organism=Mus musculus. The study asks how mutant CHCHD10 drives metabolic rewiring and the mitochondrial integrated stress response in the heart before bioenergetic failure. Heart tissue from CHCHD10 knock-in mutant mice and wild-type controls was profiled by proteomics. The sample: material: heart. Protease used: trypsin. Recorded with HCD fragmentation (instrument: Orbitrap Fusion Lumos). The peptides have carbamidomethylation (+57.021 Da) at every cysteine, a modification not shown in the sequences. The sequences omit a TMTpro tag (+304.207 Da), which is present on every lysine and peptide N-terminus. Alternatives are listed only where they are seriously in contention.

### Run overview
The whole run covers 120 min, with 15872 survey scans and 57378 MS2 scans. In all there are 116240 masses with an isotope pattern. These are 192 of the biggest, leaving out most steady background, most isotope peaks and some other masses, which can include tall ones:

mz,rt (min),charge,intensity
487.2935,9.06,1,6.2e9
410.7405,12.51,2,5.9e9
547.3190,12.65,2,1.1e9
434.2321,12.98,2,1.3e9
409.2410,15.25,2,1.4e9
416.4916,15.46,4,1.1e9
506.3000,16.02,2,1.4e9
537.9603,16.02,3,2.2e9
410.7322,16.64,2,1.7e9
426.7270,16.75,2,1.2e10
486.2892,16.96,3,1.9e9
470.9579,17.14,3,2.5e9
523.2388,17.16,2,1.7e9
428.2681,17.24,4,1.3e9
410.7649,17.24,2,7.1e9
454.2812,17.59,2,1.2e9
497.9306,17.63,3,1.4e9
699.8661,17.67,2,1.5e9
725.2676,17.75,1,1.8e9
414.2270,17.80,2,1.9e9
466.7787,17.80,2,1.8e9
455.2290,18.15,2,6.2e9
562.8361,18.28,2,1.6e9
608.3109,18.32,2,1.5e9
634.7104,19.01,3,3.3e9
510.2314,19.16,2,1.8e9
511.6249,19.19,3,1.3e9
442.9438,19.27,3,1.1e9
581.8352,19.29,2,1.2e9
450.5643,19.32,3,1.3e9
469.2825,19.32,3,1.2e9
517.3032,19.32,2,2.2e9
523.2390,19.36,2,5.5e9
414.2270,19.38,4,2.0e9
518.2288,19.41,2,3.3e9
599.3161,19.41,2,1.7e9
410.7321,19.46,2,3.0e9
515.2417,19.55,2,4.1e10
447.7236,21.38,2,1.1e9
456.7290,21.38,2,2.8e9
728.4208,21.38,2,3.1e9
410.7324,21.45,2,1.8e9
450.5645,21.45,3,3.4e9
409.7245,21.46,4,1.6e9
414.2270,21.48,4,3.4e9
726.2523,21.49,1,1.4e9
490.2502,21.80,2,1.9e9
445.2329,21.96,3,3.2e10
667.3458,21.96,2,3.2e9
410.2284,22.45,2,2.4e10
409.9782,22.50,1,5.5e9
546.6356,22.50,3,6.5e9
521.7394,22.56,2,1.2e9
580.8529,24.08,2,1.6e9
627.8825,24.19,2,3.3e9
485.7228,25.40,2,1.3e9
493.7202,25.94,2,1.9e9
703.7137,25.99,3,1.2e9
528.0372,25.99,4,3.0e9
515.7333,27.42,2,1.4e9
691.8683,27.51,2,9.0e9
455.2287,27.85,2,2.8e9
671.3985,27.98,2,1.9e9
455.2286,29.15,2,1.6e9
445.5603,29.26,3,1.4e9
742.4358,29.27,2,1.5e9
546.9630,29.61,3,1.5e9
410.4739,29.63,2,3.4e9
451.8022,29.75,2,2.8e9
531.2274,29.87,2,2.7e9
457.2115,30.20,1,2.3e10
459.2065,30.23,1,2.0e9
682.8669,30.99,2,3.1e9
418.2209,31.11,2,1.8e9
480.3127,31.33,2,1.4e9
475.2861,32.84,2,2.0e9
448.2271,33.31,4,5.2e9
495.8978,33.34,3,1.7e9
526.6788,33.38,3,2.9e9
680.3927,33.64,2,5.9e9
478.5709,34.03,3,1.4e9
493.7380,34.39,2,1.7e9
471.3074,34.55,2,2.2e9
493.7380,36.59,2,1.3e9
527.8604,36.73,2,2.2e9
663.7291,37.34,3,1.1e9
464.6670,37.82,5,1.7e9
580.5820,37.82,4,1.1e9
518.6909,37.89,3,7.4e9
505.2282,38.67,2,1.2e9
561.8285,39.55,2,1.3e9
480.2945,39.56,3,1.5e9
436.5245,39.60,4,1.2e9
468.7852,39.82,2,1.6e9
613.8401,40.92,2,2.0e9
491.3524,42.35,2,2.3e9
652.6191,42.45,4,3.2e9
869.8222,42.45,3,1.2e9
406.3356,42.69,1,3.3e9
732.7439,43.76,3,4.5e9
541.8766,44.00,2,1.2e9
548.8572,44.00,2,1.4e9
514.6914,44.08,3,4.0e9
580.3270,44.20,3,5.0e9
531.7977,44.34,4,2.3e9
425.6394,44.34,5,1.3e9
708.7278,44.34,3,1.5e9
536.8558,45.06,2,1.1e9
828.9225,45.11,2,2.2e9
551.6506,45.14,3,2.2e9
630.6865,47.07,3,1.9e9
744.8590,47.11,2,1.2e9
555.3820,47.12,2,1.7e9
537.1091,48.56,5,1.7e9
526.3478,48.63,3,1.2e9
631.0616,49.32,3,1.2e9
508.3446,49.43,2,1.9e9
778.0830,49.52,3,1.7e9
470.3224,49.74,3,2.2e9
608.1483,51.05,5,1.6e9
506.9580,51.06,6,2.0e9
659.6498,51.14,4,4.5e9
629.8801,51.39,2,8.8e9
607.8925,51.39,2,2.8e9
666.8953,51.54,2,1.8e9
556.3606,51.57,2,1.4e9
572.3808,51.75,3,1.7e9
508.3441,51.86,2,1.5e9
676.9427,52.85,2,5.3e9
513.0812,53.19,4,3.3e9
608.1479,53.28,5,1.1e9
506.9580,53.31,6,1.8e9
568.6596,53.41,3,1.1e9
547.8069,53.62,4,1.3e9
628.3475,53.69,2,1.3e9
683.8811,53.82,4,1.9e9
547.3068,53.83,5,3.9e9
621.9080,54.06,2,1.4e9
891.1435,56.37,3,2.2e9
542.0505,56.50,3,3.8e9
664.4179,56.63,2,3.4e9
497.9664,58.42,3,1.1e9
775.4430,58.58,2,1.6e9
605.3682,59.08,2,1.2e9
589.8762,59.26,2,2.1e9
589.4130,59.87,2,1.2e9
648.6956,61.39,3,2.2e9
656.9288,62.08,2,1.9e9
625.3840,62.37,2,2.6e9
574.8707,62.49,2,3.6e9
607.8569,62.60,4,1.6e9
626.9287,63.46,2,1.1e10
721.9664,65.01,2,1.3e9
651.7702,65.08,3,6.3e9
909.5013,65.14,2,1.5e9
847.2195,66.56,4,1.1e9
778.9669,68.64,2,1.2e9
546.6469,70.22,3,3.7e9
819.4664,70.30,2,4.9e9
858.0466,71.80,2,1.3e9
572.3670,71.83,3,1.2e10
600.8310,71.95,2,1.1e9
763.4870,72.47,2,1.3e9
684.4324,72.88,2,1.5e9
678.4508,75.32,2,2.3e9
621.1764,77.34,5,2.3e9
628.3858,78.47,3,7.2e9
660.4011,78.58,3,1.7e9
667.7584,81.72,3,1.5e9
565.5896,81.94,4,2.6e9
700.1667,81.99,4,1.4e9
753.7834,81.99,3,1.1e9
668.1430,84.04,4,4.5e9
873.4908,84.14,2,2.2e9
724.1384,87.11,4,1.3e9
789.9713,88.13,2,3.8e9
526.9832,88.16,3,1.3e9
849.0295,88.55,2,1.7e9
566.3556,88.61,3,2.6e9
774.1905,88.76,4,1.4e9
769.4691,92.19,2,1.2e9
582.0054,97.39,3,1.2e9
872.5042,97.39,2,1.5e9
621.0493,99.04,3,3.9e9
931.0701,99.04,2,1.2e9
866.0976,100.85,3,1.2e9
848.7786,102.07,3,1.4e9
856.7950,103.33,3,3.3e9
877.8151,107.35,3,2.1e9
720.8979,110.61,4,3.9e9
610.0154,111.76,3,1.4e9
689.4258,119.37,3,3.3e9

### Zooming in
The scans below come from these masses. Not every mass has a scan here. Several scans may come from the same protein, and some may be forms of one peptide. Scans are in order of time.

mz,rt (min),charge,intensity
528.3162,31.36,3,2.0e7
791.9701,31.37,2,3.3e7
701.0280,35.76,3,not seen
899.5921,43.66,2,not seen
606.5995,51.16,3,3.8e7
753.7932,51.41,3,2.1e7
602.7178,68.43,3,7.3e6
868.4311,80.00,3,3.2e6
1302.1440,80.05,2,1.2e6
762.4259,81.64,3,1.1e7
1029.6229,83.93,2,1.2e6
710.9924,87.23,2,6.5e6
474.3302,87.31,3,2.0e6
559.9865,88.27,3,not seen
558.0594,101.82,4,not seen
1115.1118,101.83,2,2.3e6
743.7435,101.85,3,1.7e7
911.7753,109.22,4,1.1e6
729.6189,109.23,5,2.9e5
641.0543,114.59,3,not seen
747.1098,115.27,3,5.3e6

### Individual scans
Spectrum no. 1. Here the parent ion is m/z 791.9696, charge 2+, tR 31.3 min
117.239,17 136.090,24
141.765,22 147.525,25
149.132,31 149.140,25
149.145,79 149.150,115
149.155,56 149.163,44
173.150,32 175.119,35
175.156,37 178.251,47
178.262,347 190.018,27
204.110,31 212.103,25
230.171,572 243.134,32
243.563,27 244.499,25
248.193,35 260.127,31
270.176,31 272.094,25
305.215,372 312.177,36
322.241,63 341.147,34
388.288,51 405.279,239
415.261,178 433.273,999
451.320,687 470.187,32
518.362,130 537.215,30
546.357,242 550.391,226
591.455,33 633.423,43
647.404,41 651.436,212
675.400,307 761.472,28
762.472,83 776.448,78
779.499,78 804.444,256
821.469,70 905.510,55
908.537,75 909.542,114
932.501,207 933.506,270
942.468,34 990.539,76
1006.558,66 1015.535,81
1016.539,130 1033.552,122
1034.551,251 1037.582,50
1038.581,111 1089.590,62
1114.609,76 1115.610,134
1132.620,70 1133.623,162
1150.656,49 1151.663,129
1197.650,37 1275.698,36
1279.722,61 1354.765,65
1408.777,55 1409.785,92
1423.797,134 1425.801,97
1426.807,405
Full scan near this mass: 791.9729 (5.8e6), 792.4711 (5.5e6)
Best hit: QIEEQTVK
Posterior probability: 99%
From: Radixin (Rdx, P26043)
Explained peaks: {"451.32": "y1", "550.39": "y2", "651.44": "y3", "779.50": "y4", "908.54": "y5", "1037.58": "y6", "1150.66": "y7", "433.27": "b1", "546.36": "b2", "675.40": "b3", "804.44": "b4", "932.50": "b5", "1033.55": "b6", "1132.62": "b7", "633.42": "y3-H2O", "762.47": "y4-NH3", "1015.54": "b6-H2O", "1114.61": "b7-H2O", "405.28": "a1", "518.36": "a2", "647.40": "a3", "776.45": "a4", "243.13": "IE internal", "305.22": "cleaved tag"}

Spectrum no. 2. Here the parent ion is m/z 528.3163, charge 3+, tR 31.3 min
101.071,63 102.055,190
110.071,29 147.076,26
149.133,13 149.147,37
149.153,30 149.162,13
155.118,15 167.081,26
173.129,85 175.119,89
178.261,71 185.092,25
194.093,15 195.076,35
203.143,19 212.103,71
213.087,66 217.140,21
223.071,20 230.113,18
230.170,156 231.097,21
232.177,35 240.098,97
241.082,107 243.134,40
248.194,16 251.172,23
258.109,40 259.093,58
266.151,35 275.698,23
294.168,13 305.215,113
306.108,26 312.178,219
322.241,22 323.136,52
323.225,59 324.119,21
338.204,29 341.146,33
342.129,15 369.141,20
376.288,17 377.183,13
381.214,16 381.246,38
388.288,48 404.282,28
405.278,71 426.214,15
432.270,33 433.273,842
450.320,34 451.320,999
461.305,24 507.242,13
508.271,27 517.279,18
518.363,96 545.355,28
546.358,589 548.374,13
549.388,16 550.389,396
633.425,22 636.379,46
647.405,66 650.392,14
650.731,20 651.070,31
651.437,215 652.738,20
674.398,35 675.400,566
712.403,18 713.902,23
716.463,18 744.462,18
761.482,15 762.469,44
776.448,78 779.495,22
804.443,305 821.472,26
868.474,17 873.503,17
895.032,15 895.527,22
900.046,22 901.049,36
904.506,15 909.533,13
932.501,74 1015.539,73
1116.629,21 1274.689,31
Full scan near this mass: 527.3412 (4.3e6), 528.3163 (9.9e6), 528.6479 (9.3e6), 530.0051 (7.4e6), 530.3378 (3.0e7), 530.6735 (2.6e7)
Same neutral mass as scan 1, at another charge and at about the same time. Recurring here: that scan's b2, b3, b4, b5, y1, y2, y3 and y4.
Best hit: QIEEQTVK
Posterior probability: 99%
From: Radixin (Rdx, P26043)
Explained peaks: {"451.32": "y1", "550.39": "y2", "275.70": "y2++", "651.44": "y3", "779.50": "y4", "433.27": "b1", "546.36": "b2", "675.40": "b3", "804.44": "b4", "932.50": "b5", "633.43": "y3-H2O", "761.48": "y4-H2O", "762.47": "y4-NH3", "381.25": "y4-H2O++", "1015.54": "b6-H2O", "405.28": "a1", "518.36": "a2", "647.41": "a3", "776.45": "a4", "904.51": "a5", "212.10": "QT-H2O internal", "230.11": "QT internal", "231.10": "EE-CO internal", "240.10": "EQ-H2O internal", "241.08": "EE-H2O internal", "243.13": "IE internal", "258.11": "EQ internal", "259.09": "EE internal", "101.07": "imm Q", "102.06": "imm E", "305.22": "cleaved tag"}

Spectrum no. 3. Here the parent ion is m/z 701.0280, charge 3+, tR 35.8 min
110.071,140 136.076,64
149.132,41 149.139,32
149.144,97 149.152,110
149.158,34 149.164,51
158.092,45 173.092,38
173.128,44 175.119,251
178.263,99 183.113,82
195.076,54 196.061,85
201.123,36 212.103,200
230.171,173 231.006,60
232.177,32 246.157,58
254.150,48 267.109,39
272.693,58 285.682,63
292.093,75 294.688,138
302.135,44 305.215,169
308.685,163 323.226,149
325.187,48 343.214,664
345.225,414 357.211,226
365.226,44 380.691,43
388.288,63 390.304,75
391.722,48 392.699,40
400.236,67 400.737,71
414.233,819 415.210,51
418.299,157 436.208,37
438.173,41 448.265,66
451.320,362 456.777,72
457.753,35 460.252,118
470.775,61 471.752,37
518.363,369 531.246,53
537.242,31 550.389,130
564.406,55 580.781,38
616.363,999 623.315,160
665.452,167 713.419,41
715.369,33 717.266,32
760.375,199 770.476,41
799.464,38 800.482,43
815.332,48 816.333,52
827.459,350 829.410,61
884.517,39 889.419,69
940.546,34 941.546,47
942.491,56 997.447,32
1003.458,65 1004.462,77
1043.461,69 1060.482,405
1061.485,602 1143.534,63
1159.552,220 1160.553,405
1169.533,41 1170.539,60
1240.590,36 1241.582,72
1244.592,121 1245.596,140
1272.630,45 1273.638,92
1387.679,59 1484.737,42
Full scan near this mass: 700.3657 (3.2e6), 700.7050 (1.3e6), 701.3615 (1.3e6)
Best hit: H[Oxidation]EQNIDCGGGYVK
Posterior probability: 40%
From: Calreticulin (Calr, P14211), if the peptide is right
Explained peaks: {"451.32": "y1", "550.39": "y2", "770.48": "y4", "884.52": "y6", "715.37": "b3", "829.41": "b4", "415.21": "b4++", "942.49": "b5", "471.75": "b5++", "110.07": "imm H", "136.08": "imm Y", "305.22": "cleaved tag"}

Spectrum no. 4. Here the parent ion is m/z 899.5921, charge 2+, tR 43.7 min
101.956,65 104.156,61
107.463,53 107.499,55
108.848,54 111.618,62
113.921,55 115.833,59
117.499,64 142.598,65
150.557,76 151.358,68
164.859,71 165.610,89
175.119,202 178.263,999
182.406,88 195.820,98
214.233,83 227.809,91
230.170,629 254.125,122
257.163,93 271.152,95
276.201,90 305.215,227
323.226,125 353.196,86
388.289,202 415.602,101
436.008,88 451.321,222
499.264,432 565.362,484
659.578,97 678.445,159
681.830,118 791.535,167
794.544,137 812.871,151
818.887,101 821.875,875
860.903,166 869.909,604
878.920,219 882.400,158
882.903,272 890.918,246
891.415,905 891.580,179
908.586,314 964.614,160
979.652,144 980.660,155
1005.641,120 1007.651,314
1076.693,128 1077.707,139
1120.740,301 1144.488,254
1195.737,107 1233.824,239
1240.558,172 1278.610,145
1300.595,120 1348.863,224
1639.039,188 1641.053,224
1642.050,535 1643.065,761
Best hit: GKNVLINK
Posterior probability: 99%
From: Calreticulin (Calr, P14211)
Explained peaks: {"451.32": "y1", "565.36": "y2", "678.45": "y3", "791.54": "y4", "794.54": "b2", "908.59": "b3", "1007.65": "b4", "1120.74": "b5", "1233.82": "b6", "305.22": "cleaved tag"}

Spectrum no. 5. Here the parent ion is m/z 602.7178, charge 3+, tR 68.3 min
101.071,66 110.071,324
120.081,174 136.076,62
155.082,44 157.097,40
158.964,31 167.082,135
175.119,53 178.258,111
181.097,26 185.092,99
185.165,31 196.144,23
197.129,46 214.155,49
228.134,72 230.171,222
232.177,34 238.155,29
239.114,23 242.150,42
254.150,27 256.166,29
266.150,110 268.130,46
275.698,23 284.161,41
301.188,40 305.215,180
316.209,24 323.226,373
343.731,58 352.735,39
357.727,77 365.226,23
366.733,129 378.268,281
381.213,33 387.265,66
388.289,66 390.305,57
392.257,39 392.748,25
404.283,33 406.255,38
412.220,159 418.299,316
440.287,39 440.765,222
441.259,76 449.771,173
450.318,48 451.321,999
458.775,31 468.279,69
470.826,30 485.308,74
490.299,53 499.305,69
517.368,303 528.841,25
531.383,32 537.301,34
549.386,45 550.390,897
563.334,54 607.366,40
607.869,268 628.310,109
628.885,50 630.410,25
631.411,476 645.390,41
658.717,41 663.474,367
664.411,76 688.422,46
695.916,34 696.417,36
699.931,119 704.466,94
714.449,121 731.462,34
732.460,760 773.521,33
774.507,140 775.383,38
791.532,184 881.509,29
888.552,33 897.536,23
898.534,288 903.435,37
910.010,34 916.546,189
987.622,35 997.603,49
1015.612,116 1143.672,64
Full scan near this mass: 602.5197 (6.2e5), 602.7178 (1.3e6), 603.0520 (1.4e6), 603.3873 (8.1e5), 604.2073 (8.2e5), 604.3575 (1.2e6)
Best hit: LVNTPSVQLVK
Posterior probability: 99%
From: [Pyruvate dehydrogenase (acetyl-transferring)] kinase isozyme 4, mitochondrial (Pdk4, O70571)
Explained peaks: {"451.32": "y1", "550.39": "y2", "275.70": "y2++", "663.47": "y3", "791.53": "y4", "645.39": "y9++", "418.30": "b1", "517.37": "b2", "631.41": "b3", "732.46": "b4", "916.55": "b6", "1015.61": "b7", "1143.67": "b8", "773.52": "y4-H2O", "774.51": "y4-NH3", "528.84": "y7-H2O++", "714.45": "b4-H2O", "898.53": "b6-H2O", "997.60": "b7-H2O", "390.31": "a1", "704.47": "a4", "888.55": "a6", "987.62": "a7", "157.10": "PS-CO internal", "167.08": "PS-H2O internal", "185.09": "PS internal", "214.16": "QL-CO internal", "228.13": "VQ internal", "242.15": "QL internal", "266.15": "PSV-H2O internal", "284.16": "PSV internal", "412.22": "VNTP internal", "440.29": "VQLV internal", "101.07": "imm Q", "305.22": "cleaved tag"}

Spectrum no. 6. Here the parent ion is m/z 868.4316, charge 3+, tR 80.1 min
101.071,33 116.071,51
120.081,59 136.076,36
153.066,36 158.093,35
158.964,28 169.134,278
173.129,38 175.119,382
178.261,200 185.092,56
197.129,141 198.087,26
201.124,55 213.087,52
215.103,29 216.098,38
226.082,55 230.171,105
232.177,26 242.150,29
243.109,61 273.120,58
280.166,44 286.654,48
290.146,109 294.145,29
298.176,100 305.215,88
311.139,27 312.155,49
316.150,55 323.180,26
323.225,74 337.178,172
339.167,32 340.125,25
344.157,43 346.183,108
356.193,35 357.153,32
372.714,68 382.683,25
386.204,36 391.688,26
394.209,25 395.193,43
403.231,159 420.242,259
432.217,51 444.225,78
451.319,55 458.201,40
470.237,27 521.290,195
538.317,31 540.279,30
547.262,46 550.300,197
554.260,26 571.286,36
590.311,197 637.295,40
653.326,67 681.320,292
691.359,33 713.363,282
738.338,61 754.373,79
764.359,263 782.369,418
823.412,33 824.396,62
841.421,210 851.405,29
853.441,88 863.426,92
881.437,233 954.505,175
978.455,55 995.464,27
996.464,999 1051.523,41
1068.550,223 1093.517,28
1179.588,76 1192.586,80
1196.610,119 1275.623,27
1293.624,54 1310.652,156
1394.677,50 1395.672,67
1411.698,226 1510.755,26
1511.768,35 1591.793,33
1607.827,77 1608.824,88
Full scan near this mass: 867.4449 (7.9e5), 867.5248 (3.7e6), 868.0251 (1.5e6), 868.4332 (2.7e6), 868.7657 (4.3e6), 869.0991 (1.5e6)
Best hit: DTCTVDPVTNQNLQYFLDR
Posterior probability: 99%
From: [Pyruvate dehydrogenase (acetyl-transferring)] kinase isozyme 4, mitochondrial (Pdk4, O70571)
Explained peaks: {"175.12": "y1", "290.15": "y2", "403.23": "y3", "550.30": "y4", "713.36": "y5", "841.42": "y6", "954.51": "y7", "1068.55": "y8", "1196.61": "y9", "1310.65": "y10", "1411.70": "y11", "1510.76": "y12", "1607.83": "y13", "420.24": "b1", "521.29": "b2", "681.32": "b3", "782.37": "b4", "881.44": "b5", "996.46": "b6", "1093.52": "b7", "1192.59": "b8", "1293.62": "b9", "158.09": "y1-NH3", "273.12": "y2-NH3", "386.20": "y3-NH3", "823.41": "y6-H2O", "824.40": "y6-NH3", "1051.52": "y8-NH3", "1179.59": "y9-NH3", "1394.68": "y11-NH3", "764.36": "b4-H2O", "863.43": "b5-H2O", "978.46": "b6-H2O", "1275.62": "b9-H2O", "653.33": "a3", "754.37": "a4", "853.44": "a5", "169.13": "PV-CO internal", "173.13": "TV-CO internal", "185.09": "DP-CO internal", "197.13": "PV internal", "198.09": "TN-H2O internal", "201.12": "TV internal", "213.09": "DP internal", "215.10": "VD internal", "216.10": "TN internal", "242.15": "LQ internal", "243.11": "NQ internal", "280.17": "PVT-H2O internal", "298.18": "PVT internal", "311.14": "YF internal", "312.16": "VDP internal", "316.15": "TVD internal", "344.16": "TNQ internal", "356.19": "QNL internal", "357.15": "NQN internal", "458.20": "TNQN internal", "470.24": "NQNL internal", "540.28": "PVTNQ internal", "101.07": "imm Q", "120.08": "imm F", "136.08": "imm Y", "305.22": "cleaved tag", "1395.67": "y11-NH3 isotope", "1511.77": "y12 isotope", "1608.82": "y13 isotope"}

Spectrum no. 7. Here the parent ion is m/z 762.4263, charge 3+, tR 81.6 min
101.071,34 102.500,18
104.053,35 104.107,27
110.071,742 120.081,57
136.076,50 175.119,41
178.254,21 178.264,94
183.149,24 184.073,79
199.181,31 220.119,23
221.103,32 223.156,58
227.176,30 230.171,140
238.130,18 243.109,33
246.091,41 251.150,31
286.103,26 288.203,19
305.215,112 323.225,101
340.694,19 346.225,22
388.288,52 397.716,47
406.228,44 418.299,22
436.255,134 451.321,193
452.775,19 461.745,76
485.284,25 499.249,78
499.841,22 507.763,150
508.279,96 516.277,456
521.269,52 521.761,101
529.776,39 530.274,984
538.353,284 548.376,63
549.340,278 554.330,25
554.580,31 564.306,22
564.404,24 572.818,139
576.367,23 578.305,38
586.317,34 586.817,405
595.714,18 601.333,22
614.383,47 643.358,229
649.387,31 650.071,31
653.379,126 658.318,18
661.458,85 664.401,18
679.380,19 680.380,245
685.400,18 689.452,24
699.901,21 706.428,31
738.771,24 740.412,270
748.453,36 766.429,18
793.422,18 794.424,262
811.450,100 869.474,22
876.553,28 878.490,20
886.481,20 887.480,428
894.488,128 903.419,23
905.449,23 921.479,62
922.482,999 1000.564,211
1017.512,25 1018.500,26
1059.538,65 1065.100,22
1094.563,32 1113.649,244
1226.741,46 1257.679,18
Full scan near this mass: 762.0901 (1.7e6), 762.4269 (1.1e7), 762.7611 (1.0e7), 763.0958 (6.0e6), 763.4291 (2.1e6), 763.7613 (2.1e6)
Best hit: MLMNQHILIFSDSK
Posterior probability: 99%
From: [Pyruvate dehydrogenase (acetyl-transferring)] kinase isozyme 4, mitochondrial (Pdk4, O70571)
Explained peaks: {"451.32": "y1", "538.35": "y2", "653.38": "y3", "740.41": "y4", "887.48": "y5", "1000.56": "y6", "1113.65": "y7", "1226.74": "y8", "436.26": "b1", "549.34": "b2", "680.38": "b3", "794.42": "b4", "922.48": "b5", "1059.54": "b6", "530.27": "b6++", "586.82": "b7++", "643.36": "b8++", "699.90": "b9++", "869.47": "y5-H2O", "905.45": "b5-NH3", "521.27": "b6-H2O++", "521.76": "b6-NH3++", "578.31": "b7-NH3++", "766.43": "a4", "894.49": "a5", "199.18": "IL-CO internal", "223.16": "HI-CO internal", "227.18": "IL internal", "243.11": "NQ internal", "246.09": "MN internal", "251.15": "HI internal", "101.07": "imm Q", "104.05": "imm M", "110.07": "imm H", "120.08": "imm F", "305.22": "cleaved tag"}

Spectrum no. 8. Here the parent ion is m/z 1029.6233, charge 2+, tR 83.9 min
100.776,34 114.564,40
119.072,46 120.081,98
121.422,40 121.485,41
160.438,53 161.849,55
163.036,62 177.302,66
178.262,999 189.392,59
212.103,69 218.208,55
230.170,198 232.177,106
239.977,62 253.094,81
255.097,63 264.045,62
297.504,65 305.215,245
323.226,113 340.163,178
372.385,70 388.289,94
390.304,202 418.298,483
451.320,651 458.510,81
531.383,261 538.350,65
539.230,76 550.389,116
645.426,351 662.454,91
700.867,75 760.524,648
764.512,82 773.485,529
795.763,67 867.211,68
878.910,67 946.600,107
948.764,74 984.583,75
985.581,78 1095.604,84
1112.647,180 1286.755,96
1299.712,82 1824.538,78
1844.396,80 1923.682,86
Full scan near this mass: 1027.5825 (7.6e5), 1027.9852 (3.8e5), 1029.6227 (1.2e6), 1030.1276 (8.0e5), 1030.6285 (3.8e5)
Best hit: LLNQPNQWPLVK
Posterior probability: 99%
From: Junction plakoglobin (Jup, Q02257)
Explained peaks: {"451.32": "y1", "550.39": "y2", "760.52": "y4", "946.60": "y5", "418.30": "b1", "531.38": "b2", "645.43": "b3", "773.49": "b4", "984.58": "b6", "1112.65": "b7", "1095.60": "b7-NH3", "390.30": "a1", "212.10": "PN internal", "340.16": "NQP internal", "305.22": "cleaved tag", "985.58": "b6 isotope"}

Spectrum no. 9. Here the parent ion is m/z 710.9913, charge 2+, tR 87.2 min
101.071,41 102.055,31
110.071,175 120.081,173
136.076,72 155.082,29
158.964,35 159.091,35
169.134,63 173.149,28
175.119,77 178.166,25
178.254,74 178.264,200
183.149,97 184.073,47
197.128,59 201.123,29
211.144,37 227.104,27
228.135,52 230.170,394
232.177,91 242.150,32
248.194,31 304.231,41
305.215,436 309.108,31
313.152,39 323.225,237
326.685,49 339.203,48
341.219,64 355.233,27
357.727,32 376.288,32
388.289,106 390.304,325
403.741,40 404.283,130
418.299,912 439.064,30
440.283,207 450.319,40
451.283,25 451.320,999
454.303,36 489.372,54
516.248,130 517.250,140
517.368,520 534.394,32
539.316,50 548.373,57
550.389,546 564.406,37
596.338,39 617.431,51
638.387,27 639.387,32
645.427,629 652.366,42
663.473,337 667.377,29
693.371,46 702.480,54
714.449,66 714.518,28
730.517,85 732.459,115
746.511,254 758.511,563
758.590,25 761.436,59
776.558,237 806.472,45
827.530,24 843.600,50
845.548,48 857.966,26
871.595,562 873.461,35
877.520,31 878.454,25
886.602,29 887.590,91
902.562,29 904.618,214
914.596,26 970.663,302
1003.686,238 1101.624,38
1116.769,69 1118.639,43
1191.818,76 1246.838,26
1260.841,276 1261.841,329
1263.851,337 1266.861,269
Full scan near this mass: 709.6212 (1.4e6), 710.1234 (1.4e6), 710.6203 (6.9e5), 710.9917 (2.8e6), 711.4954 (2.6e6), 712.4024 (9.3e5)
Best hit: LVQLLVK
Posterior probability: 99%
From: Junction plakoglobin (Jup, Q02257)
Explained peaks: {"451.32": "y1", "550.39": "y2", "663.47": "y3", "776.56": "y4", "904.62": "y5", "1003.69": "y6", "418.30": "b1", "517.37": "b2", "645.43": "b3", "758.51": "b4", "871.60": "b5", "970.66": "b6", "887.59": "y5-NH3", "390.30": "a1", "489.37": "a2", "617.43": "a3", "730.52": "a4", "843.60": "a5", "702.48": "prec-NH3++", "228.14": "VQ internal", "242.15": "QL internal", "341.22": "VQL internal", "355.23": "QLL internal", "454.30": "VQLL internal", "101.07": "imm Q", "305.22": "cleaved tag"}

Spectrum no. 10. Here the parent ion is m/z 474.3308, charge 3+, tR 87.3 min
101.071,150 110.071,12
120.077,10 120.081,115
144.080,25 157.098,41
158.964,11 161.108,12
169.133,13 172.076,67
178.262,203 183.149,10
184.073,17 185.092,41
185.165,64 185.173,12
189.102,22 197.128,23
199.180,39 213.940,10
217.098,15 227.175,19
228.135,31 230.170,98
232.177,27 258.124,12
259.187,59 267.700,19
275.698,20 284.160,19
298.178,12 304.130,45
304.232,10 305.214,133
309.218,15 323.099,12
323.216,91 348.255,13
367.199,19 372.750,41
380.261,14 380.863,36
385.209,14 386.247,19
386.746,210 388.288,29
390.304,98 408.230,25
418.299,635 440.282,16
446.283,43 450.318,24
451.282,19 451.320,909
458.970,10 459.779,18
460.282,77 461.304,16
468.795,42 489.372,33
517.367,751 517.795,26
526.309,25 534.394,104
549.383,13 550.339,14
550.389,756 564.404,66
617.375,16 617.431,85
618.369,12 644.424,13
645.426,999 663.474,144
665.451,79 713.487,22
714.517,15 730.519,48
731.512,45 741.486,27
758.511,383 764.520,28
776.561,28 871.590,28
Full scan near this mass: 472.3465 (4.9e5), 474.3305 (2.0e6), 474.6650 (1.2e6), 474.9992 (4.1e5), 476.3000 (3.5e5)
Same neutral mass as scan 9, at another charge and at about the same time. Shared peaks include scan 9's b2, b3, b4, b5, y1, y2, y3 and y4.
Best hit: LVQLLVK
Posterior probability: 99%
From: Junction plakoglobin (Jup, Q02257)
Explained peaks: {"451.32": "y1", "550.39": "y2", "275.70": "y2++", "663.47": "y3", "776.56": "y4", "418.30": "b1", "517.37": "b2", "645.43": "b3", "758.51": "b4", "871.59": "b5", "741.49": "b4-NH3", "390.30": "a1", "489.37": "a2", "617.43": "a3", "730.52": "a4", "199.18": "LL-CO internal", "227.18": "LL internal", "228.14": "VQ internal", "101.07": "imm Q", "305.21": "cleaved tag"}

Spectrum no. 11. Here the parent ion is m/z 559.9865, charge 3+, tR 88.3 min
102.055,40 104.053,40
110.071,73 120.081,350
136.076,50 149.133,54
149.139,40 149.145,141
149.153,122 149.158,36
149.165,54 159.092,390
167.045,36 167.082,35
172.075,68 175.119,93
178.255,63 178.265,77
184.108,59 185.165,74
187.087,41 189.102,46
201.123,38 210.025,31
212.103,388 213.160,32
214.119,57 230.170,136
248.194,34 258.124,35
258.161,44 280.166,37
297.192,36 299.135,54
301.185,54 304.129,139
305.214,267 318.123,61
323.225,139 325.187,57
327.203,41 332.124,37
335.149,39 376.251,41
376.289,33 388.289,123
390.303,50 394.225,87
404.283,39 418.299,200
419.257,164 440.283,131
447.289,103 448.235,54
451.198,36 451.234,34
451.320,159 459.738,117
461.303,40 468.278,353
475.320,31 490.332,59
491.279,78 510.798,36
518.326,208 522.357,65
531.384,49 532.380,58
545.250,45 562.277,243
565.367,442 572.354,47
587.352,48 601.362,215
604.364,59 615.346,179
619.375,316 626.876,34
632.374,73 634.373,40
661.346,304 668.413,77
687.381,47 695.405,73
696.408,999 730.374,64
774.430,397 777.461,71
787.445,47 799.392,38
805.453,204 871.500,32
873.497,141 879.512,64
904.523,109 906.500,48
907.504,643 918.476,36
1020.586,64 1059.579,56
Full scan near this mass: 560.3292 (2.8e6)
Best hit: NVTWVIVNLCR
Posterior probability: 99%
From: Importin subunit alpha-4 (Kpna3, O35344)
Explained peaks: {"175.12": "y1", "335.15": "y2", "448.24": "y3", "562.28": "y4", "661.35": "y5", "774.43": "y6", "873.50": "y7", "1059.58": "y8", "419.26": "b1", "518.33": "b2", "619.38": "b3", "805.45": "b4", "904.52": "b5", "318.12": "y2-NH3", "545.25": "y4-NH3", "601.36": "b3-H2O", "787.45": "b4-H2O", "490.33": "a2", "777.46": "a4", "327.20": "IVN internal", "159.09": "imm W", "305.21": "cleaved tag"}

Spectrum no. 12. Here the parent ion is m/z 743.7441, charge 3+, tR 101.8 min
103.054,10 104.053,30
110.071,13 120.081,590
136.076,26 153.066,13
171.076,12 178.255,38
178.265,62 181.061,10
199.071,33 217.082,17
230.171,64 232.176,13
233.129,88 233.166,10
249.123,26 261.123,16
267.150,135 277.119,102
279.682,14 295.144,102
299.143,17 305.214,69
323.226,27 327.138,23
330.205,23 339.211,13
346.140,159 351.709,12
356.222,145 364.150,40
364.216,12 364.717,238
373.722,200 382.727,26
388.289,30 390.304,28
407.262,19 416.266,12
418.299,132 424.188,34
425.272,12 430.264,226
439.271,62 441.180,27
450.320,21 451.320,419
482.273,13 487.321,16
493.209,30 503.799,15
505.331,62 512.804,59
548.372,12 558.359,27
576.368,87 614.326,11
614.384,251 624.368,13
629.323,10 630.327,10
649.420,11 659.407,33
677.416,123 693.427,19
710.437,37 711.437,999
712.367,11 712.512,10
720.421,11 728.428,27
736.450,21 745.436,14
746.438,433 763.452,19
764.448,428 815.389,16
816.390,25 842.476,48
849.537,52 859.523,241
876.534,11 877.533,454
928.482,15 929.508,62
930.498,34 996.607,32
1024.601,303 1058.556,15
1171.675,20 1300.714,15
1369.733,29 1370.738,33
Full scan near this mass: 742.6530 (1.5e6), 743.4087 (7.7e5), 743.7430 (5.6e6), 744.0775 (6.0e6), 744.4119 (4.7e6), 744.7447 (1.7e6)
Best hit: ISATSIFFESMPYK
Posterior probability: 99%
From: Serine hydroxymethyltransferase, mitochondrial (Shmt2, Q9CZN7) (or a close relative)
Explained peaks: {"451.32": "y1", "614.38": "y2", "711.44": "y3", "356.22": "y3++", "842.48": "y4", "929.51": "y5", "1058.56": "y6", "418.30": "b1", "505.33": "b2", "576.37": "b3", "677.42": "b4", "764.45": "b5", "877.53": "b6", "1024.60": "b7", "1171.68": "b8", "1300.71": "b9", "693.43": "y3-H2O", "487.32": "b2-H2O", "558.36": "b3-H2O", "659.41": "b4-H2O", "746.44": "b5-H2O", "859.52": "b6-H2O", "1369.73": "b10-H2O", "390.30": "a1", "548.37": "a3", "649.42": "a4", "736.45": "a5", "849.54": "a6", "996.61": "a7", "199.07": "ES-H2O internal", "217.08": "ES internal", "233.13": "PY-CO internal", "249.12": "FE-CO internal", "261.12": "PY internal", "267.15": "FF-CO internal", "277.12": "FE internal", "295.14": "FF internal", "346.14": "FES-H2O internal", "364.15": "FES internal", "424.19": "FFE internal", "104.05": "imm M", "120.08": "imm F", "136.08": "imm Y", "305.21": "cleaved tag", "1370.74": "b10-H2O isotope"}

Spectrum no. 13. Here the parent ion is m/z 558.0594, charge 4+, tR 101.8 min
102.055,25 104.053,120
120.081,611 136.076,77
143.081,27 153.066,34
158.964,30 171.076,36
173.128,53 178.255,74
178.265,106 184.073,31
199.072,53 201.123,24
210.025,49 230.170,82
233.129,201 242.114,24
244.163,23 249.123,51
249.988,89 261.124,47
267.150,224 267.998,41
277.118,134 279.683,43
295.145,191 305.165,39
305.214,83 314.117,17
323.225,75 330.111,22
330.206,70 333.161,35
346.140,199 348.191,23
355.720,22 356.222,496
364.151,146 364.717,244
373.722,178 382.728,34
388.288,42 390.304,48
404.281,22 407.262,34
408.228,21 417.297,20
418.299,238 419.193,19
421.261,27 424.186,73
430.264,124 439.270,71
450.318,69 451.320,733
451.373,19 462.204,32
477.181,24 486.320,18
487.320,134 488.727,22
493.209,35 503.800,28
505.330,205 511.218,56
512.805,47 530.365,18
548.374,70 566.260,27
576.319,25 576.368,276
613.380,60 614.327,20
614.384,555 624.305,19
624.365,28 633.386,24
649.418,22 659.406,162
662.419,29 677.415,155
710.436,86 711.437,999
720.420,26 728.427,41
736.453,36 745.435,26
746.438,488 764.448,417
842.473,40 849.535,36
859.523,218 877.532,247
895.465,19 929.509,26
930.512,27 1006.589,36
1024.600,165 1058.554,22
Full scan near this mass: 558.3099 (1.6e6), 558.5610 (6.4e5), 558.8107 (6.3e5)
Same neutral mass as scan 12, at another charge and at about the same time. The peaks in common include that scan's b7, y1, y2, y3, y3++, y4, y5 and y6.
Best hit: ISATSIFFESMPYK
Posterior probability: 99%
From: Serine hydroxymethyltransferase, mitochondrial (Shmt2, Q9CZN7) (or a close relative)
Explained peaks: {"451.32": "y1", "614.38": "y2", "711.44": "y3", "356.22": "y3++", "842.47": "y4", "929.51": "y5", "1058.55": "y6", "418.30": "b1", "505.33": "b2", "576.37": "b3", "677.42": "b4", "764.45": "b5", "877.53": "b6", "1024.60": "b7", "487.32": "b2-H2O", "659.41": "b4-H2O", "746.44": "b5-H2O", "859.52": "b6-H2O", "1006.59": "b7-H2O", "390.30": "a1", "548.37": "a3", "649.42": "a4", "736.45": "a5", "849.54": "a6", "173.13": "SI-CO internal", "201.12": "SI internal", "233.13": "PY-CO internal", "249.12": "FE-CO internal", "261.12": "PY internal", "267.15": "FF-CO internal", "277.12": "FE internal", "295.15": "FF internal", "346.14": "FES-H2O internal", "348.19": "SIF internal", "364.15": "FES internal", "408.23": "IFF internal", "424.19": "FFE internal", "511.22": "FFES internal", "102.06": "imm E", "104.05": "imm M", "120.08": "imm F", "136.08": "imm Y", "305.21": "cleaved tag", "930.51": "y5 isotope"}

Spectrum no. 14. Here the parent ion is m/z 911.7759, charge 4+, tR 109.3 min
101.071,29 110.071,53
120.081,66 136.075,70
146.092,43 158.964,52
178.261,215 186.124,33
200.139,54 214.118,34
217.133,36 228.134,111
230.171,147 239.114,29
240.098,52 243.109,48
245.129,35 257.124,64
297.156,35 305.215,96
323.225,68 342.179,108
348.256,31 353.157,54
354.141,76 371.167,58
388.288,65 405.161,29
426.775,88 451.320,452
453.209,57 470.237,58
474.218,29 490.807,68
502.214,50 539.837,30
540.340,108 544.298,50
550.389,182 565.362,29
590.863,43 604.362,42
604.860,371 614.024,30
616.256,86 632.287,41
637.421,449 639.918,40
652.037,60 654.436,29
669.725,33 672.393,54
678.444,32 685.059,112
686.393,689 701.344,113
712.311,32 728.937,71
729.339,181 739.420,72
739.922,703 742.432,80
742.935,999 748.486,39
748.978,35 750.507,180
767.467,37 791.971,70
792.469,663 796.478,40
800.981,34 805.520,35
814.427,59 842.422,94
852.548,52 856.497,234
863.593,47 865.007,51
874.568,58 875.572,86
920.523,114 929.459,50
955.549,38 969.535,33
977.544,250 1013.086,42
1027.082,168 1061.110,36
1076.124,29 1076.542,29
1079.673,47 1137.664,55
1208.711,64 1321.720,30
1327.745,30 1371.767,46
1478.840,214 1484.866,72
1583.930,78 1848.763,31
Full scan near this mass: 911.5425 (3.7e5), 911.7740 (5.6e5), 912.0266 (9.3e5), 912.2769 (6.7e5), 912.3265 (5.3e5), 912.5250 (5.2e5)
Best hit: KDQVEYLVQQNVIPPFCNLLSVK
Posterior probability: 99%
From: Importin subunit alpha-4 (Kpna3, O35344)
Explained peaks: {"451.32": "y1", "550.39": "y2", "637.42": "y3", "750.51": "y4", "863.59": "y5", "1137.66": "y7", "1478.84": "y10", "739.92": "y10++", "852.55": "b2", "426.78": "b2++", "490.81": "b3++", "1079.67": "b4", "540.34": "b4++", "1208.71": "b5", "604.86": "b5++", "1371.77": "b6", "686.39": "b6++", "1484.87": "b7", "742.94": "b7++", "1583.93": "b8", "792.47": "b8++", "856.50": "b9++", "920.52": "b10++", "977.54": "b11++", "1027.08": "b12++", "186.12": "NV-CO internal", "200.14": "QV-CO internal", "214.12": "NV internal", "217.13": "PF-CO internal", "228.13": "QV internal", "243.11": "QN internal", "245.13": "PF internal", "257.12": "QQ internal", "342.18": "QNV internal", "371.17": "QQN internal", "405.16": "PFC internal", "470.24": "VQQN internal", "502.21": "PPFC internal", "616.26": "PPFCN internal", "632.29": "PFCNL internal", "729.34": "PPFCNL internal", "101.07": "imm Q", "120.08": "imm F", "136.08": "imm Y", "305.22": "cleaved tag"}

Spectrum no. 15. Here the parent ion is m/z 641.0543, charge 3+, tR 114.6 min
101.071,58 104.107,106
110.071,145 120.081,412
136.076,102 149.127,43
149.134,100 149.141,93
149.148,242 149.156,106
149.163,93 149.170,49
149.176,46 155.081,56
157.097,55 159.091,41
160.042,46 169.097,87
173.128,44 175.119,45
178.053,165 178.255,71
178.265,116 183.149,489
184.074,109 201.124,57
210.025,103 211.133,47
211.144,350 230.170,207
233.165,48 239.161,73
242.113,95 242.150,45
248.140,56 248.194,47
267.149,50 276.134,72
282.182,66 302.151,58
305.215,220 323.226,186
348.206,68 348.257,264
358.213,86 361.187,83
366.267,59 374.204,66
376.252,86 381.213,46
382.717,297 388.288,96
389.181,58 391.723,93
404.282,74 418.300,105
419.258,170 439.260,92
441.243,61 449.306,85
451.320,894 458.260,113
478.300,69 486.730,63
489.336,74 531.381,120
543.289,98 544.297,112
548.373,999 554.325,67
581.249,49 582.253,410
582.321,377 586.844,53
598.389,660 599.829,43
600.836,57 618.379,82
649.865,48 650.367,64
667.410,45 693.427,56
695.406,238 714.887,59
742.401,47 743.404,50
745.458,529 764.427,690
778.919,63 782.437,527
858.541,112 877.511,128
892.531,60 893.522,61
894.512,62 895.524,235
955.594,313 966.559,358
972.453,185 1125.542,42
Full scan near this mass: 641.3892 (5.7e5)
Best hit: NYLSLAPLFFK
Posterior probability: 99%
From: AP-3 complex subunit delta-1 (Ap3d1, O54774)
Explained peaks: {"451.32": "y1", "598.39": "y2", "745.46": "y3", "858.54": "y4", "955.59": "y5", "478.30": "y5++", "419.26": "b1", "582.32": "b2", "695.41": "b3", "782.44": "b4", "895.52": "b5", "966.56": "b6", "764.43": "b4-H2O", "877.51": "b5-H2O", "554.33": "a2", "667.41": "a3", "282.18": "LAP internal", "358.21": "PLF internal", "120.08": "imm F", "136.08": "imm Y", "305.22": "cleaved tag"}

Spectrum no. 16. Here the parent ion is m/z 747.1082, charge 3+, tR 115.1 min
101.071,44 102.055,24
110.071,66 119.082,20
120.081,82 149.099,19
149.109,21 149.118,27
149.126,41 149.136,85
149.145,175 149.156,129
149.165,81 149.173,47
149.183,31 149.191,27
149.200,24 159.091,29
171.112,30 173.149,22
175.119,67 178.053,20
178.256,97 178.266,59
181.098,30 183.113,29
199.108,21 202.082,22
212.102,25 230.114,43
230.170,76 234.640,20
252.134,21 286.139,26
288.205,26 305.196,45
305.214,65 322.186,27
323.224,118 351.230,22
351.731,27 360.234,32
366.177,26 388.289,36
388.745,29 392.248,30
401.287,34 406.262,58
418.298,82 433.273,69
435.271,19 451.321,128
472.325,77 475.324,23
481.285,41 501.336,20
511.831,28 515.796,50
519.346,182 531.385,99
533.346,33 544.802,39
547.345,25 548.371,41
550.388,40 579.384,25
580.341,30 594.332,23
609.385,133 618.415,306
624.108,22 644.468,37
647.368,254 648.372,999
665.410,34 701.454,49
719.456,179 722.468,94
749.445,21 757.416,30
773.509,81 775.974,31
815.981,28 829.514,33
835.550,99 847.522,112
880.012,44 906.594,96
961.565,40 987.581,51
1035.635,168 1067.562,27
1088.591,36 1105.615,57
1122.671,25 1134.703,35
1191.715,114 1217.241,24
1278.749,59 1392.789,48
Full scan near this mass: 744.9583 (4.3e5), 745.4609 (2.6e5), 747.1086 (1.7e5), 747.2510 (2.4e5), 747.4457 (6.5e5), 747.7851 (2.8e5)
Best hit: TLVTQNSGVEALIHAILR
Posterior probability: 99%
From: Junction plakoglobin (Jup, Q02257)
Explained peaks: {"175.12": "y1", "288.21": "y2", "401.29": "y3", "472.33": "y4", "609.39": "y5", "305.20": "y5++", "722.47": "y6", "835.55": "y7", "906.59": "y8", "1035.64": "y9", "1134.70": "y10", "1191.72": "y11", "1278.75": "y12", "1392.79": "y13", "406.26": "b1", "519.35": "b2", "618.42": "b3", "719.46": "b4", "847.52": "b5", "961.57": "b6", "1105.62": "b8", "501.34": "b2-H2O", "701.45": "b4-H2O", "829.51": "b5-H2O", "1088.59": "b8-NH3", "286.14": "GVE internal", "322.19": "IHA internal", "435.27": "ALIH internal", "101.07": "imm Q", "102.06": "imm E", "110.07": "imm H", "305.21": "cleaved tag"}

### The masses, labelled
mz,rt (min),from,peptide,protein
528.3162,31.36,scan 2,QIEEQTVK,Rdx
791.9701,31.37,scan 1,QIEEQTVK,Rdx
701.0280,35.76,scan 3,H[Oxidation]EQNIDCGGGYVK (only a guess),"Calr, if the peptide is right"
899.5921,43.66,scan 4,GKNVLINK,Calr
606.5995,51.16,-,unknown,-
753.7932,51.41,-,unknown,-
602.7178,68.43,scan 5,LVNTPSVQLVK,Pdk4
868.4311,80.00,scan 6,DTCTVDPVTNQNLQYFLDR,Pdk4
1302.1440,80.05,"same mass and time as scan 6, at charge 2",DTCTVDPVTNQNLQYFLDR,Pdk4
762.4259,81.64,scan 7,MLMNQHILIFSDSK,Pdk4
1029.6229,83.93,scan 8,LLNQPNQWPLVK,Jup
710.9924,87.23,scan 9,LVQLLVK,Jup
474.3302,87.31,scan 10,LVQLLVK,Jup
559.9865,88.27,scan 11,NVTWVIVNLCR,Kpna3
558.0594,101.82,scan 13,ISATSIFFESMPYK,Shmt2 (or a close relative)
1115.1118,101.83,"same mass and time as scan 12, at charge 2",ISATSIFFESMPYK,Shmt2 (or a close relative)
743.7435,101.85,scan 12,ISATSIFFESMPYK,Shmt2 (or a close relative)
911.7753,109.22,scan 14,KDQVEYLVQQNVIPPFCNLLSVK,Kpna3
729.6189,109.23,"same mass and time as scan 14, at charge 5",KDQVEYLVQQNVIPPFCNLLSVK,Kpna3
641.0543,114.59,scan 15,NYLSLAPLFFK,Ap3d1
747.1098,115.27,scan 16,TLVTQNSGVEALIHAILR,Jup

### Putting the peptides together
- Scans 5, 6 and 7: 3 peptides of [Pyruvate dehydrogenase (acetyl-transferring)] kinase isozyme 4, mitochondrial (Pdk4, O70571). These scans cover residues 79-89, 143-161 and 171-184 of its 412 residues.
- Scans 8, 9, 10 and 16: 3 peptides of Junction plakoglobin (Jup, Q02257). These scans cover residues 427-444, 488-499 and 527-533 of its 745 residues.
- Scans 11 and 14: 2 peptides of Importin subunit alpha-4 (Kpna3, O35344). These scans cover residues 219-229 and 401-423 of its 521 residues.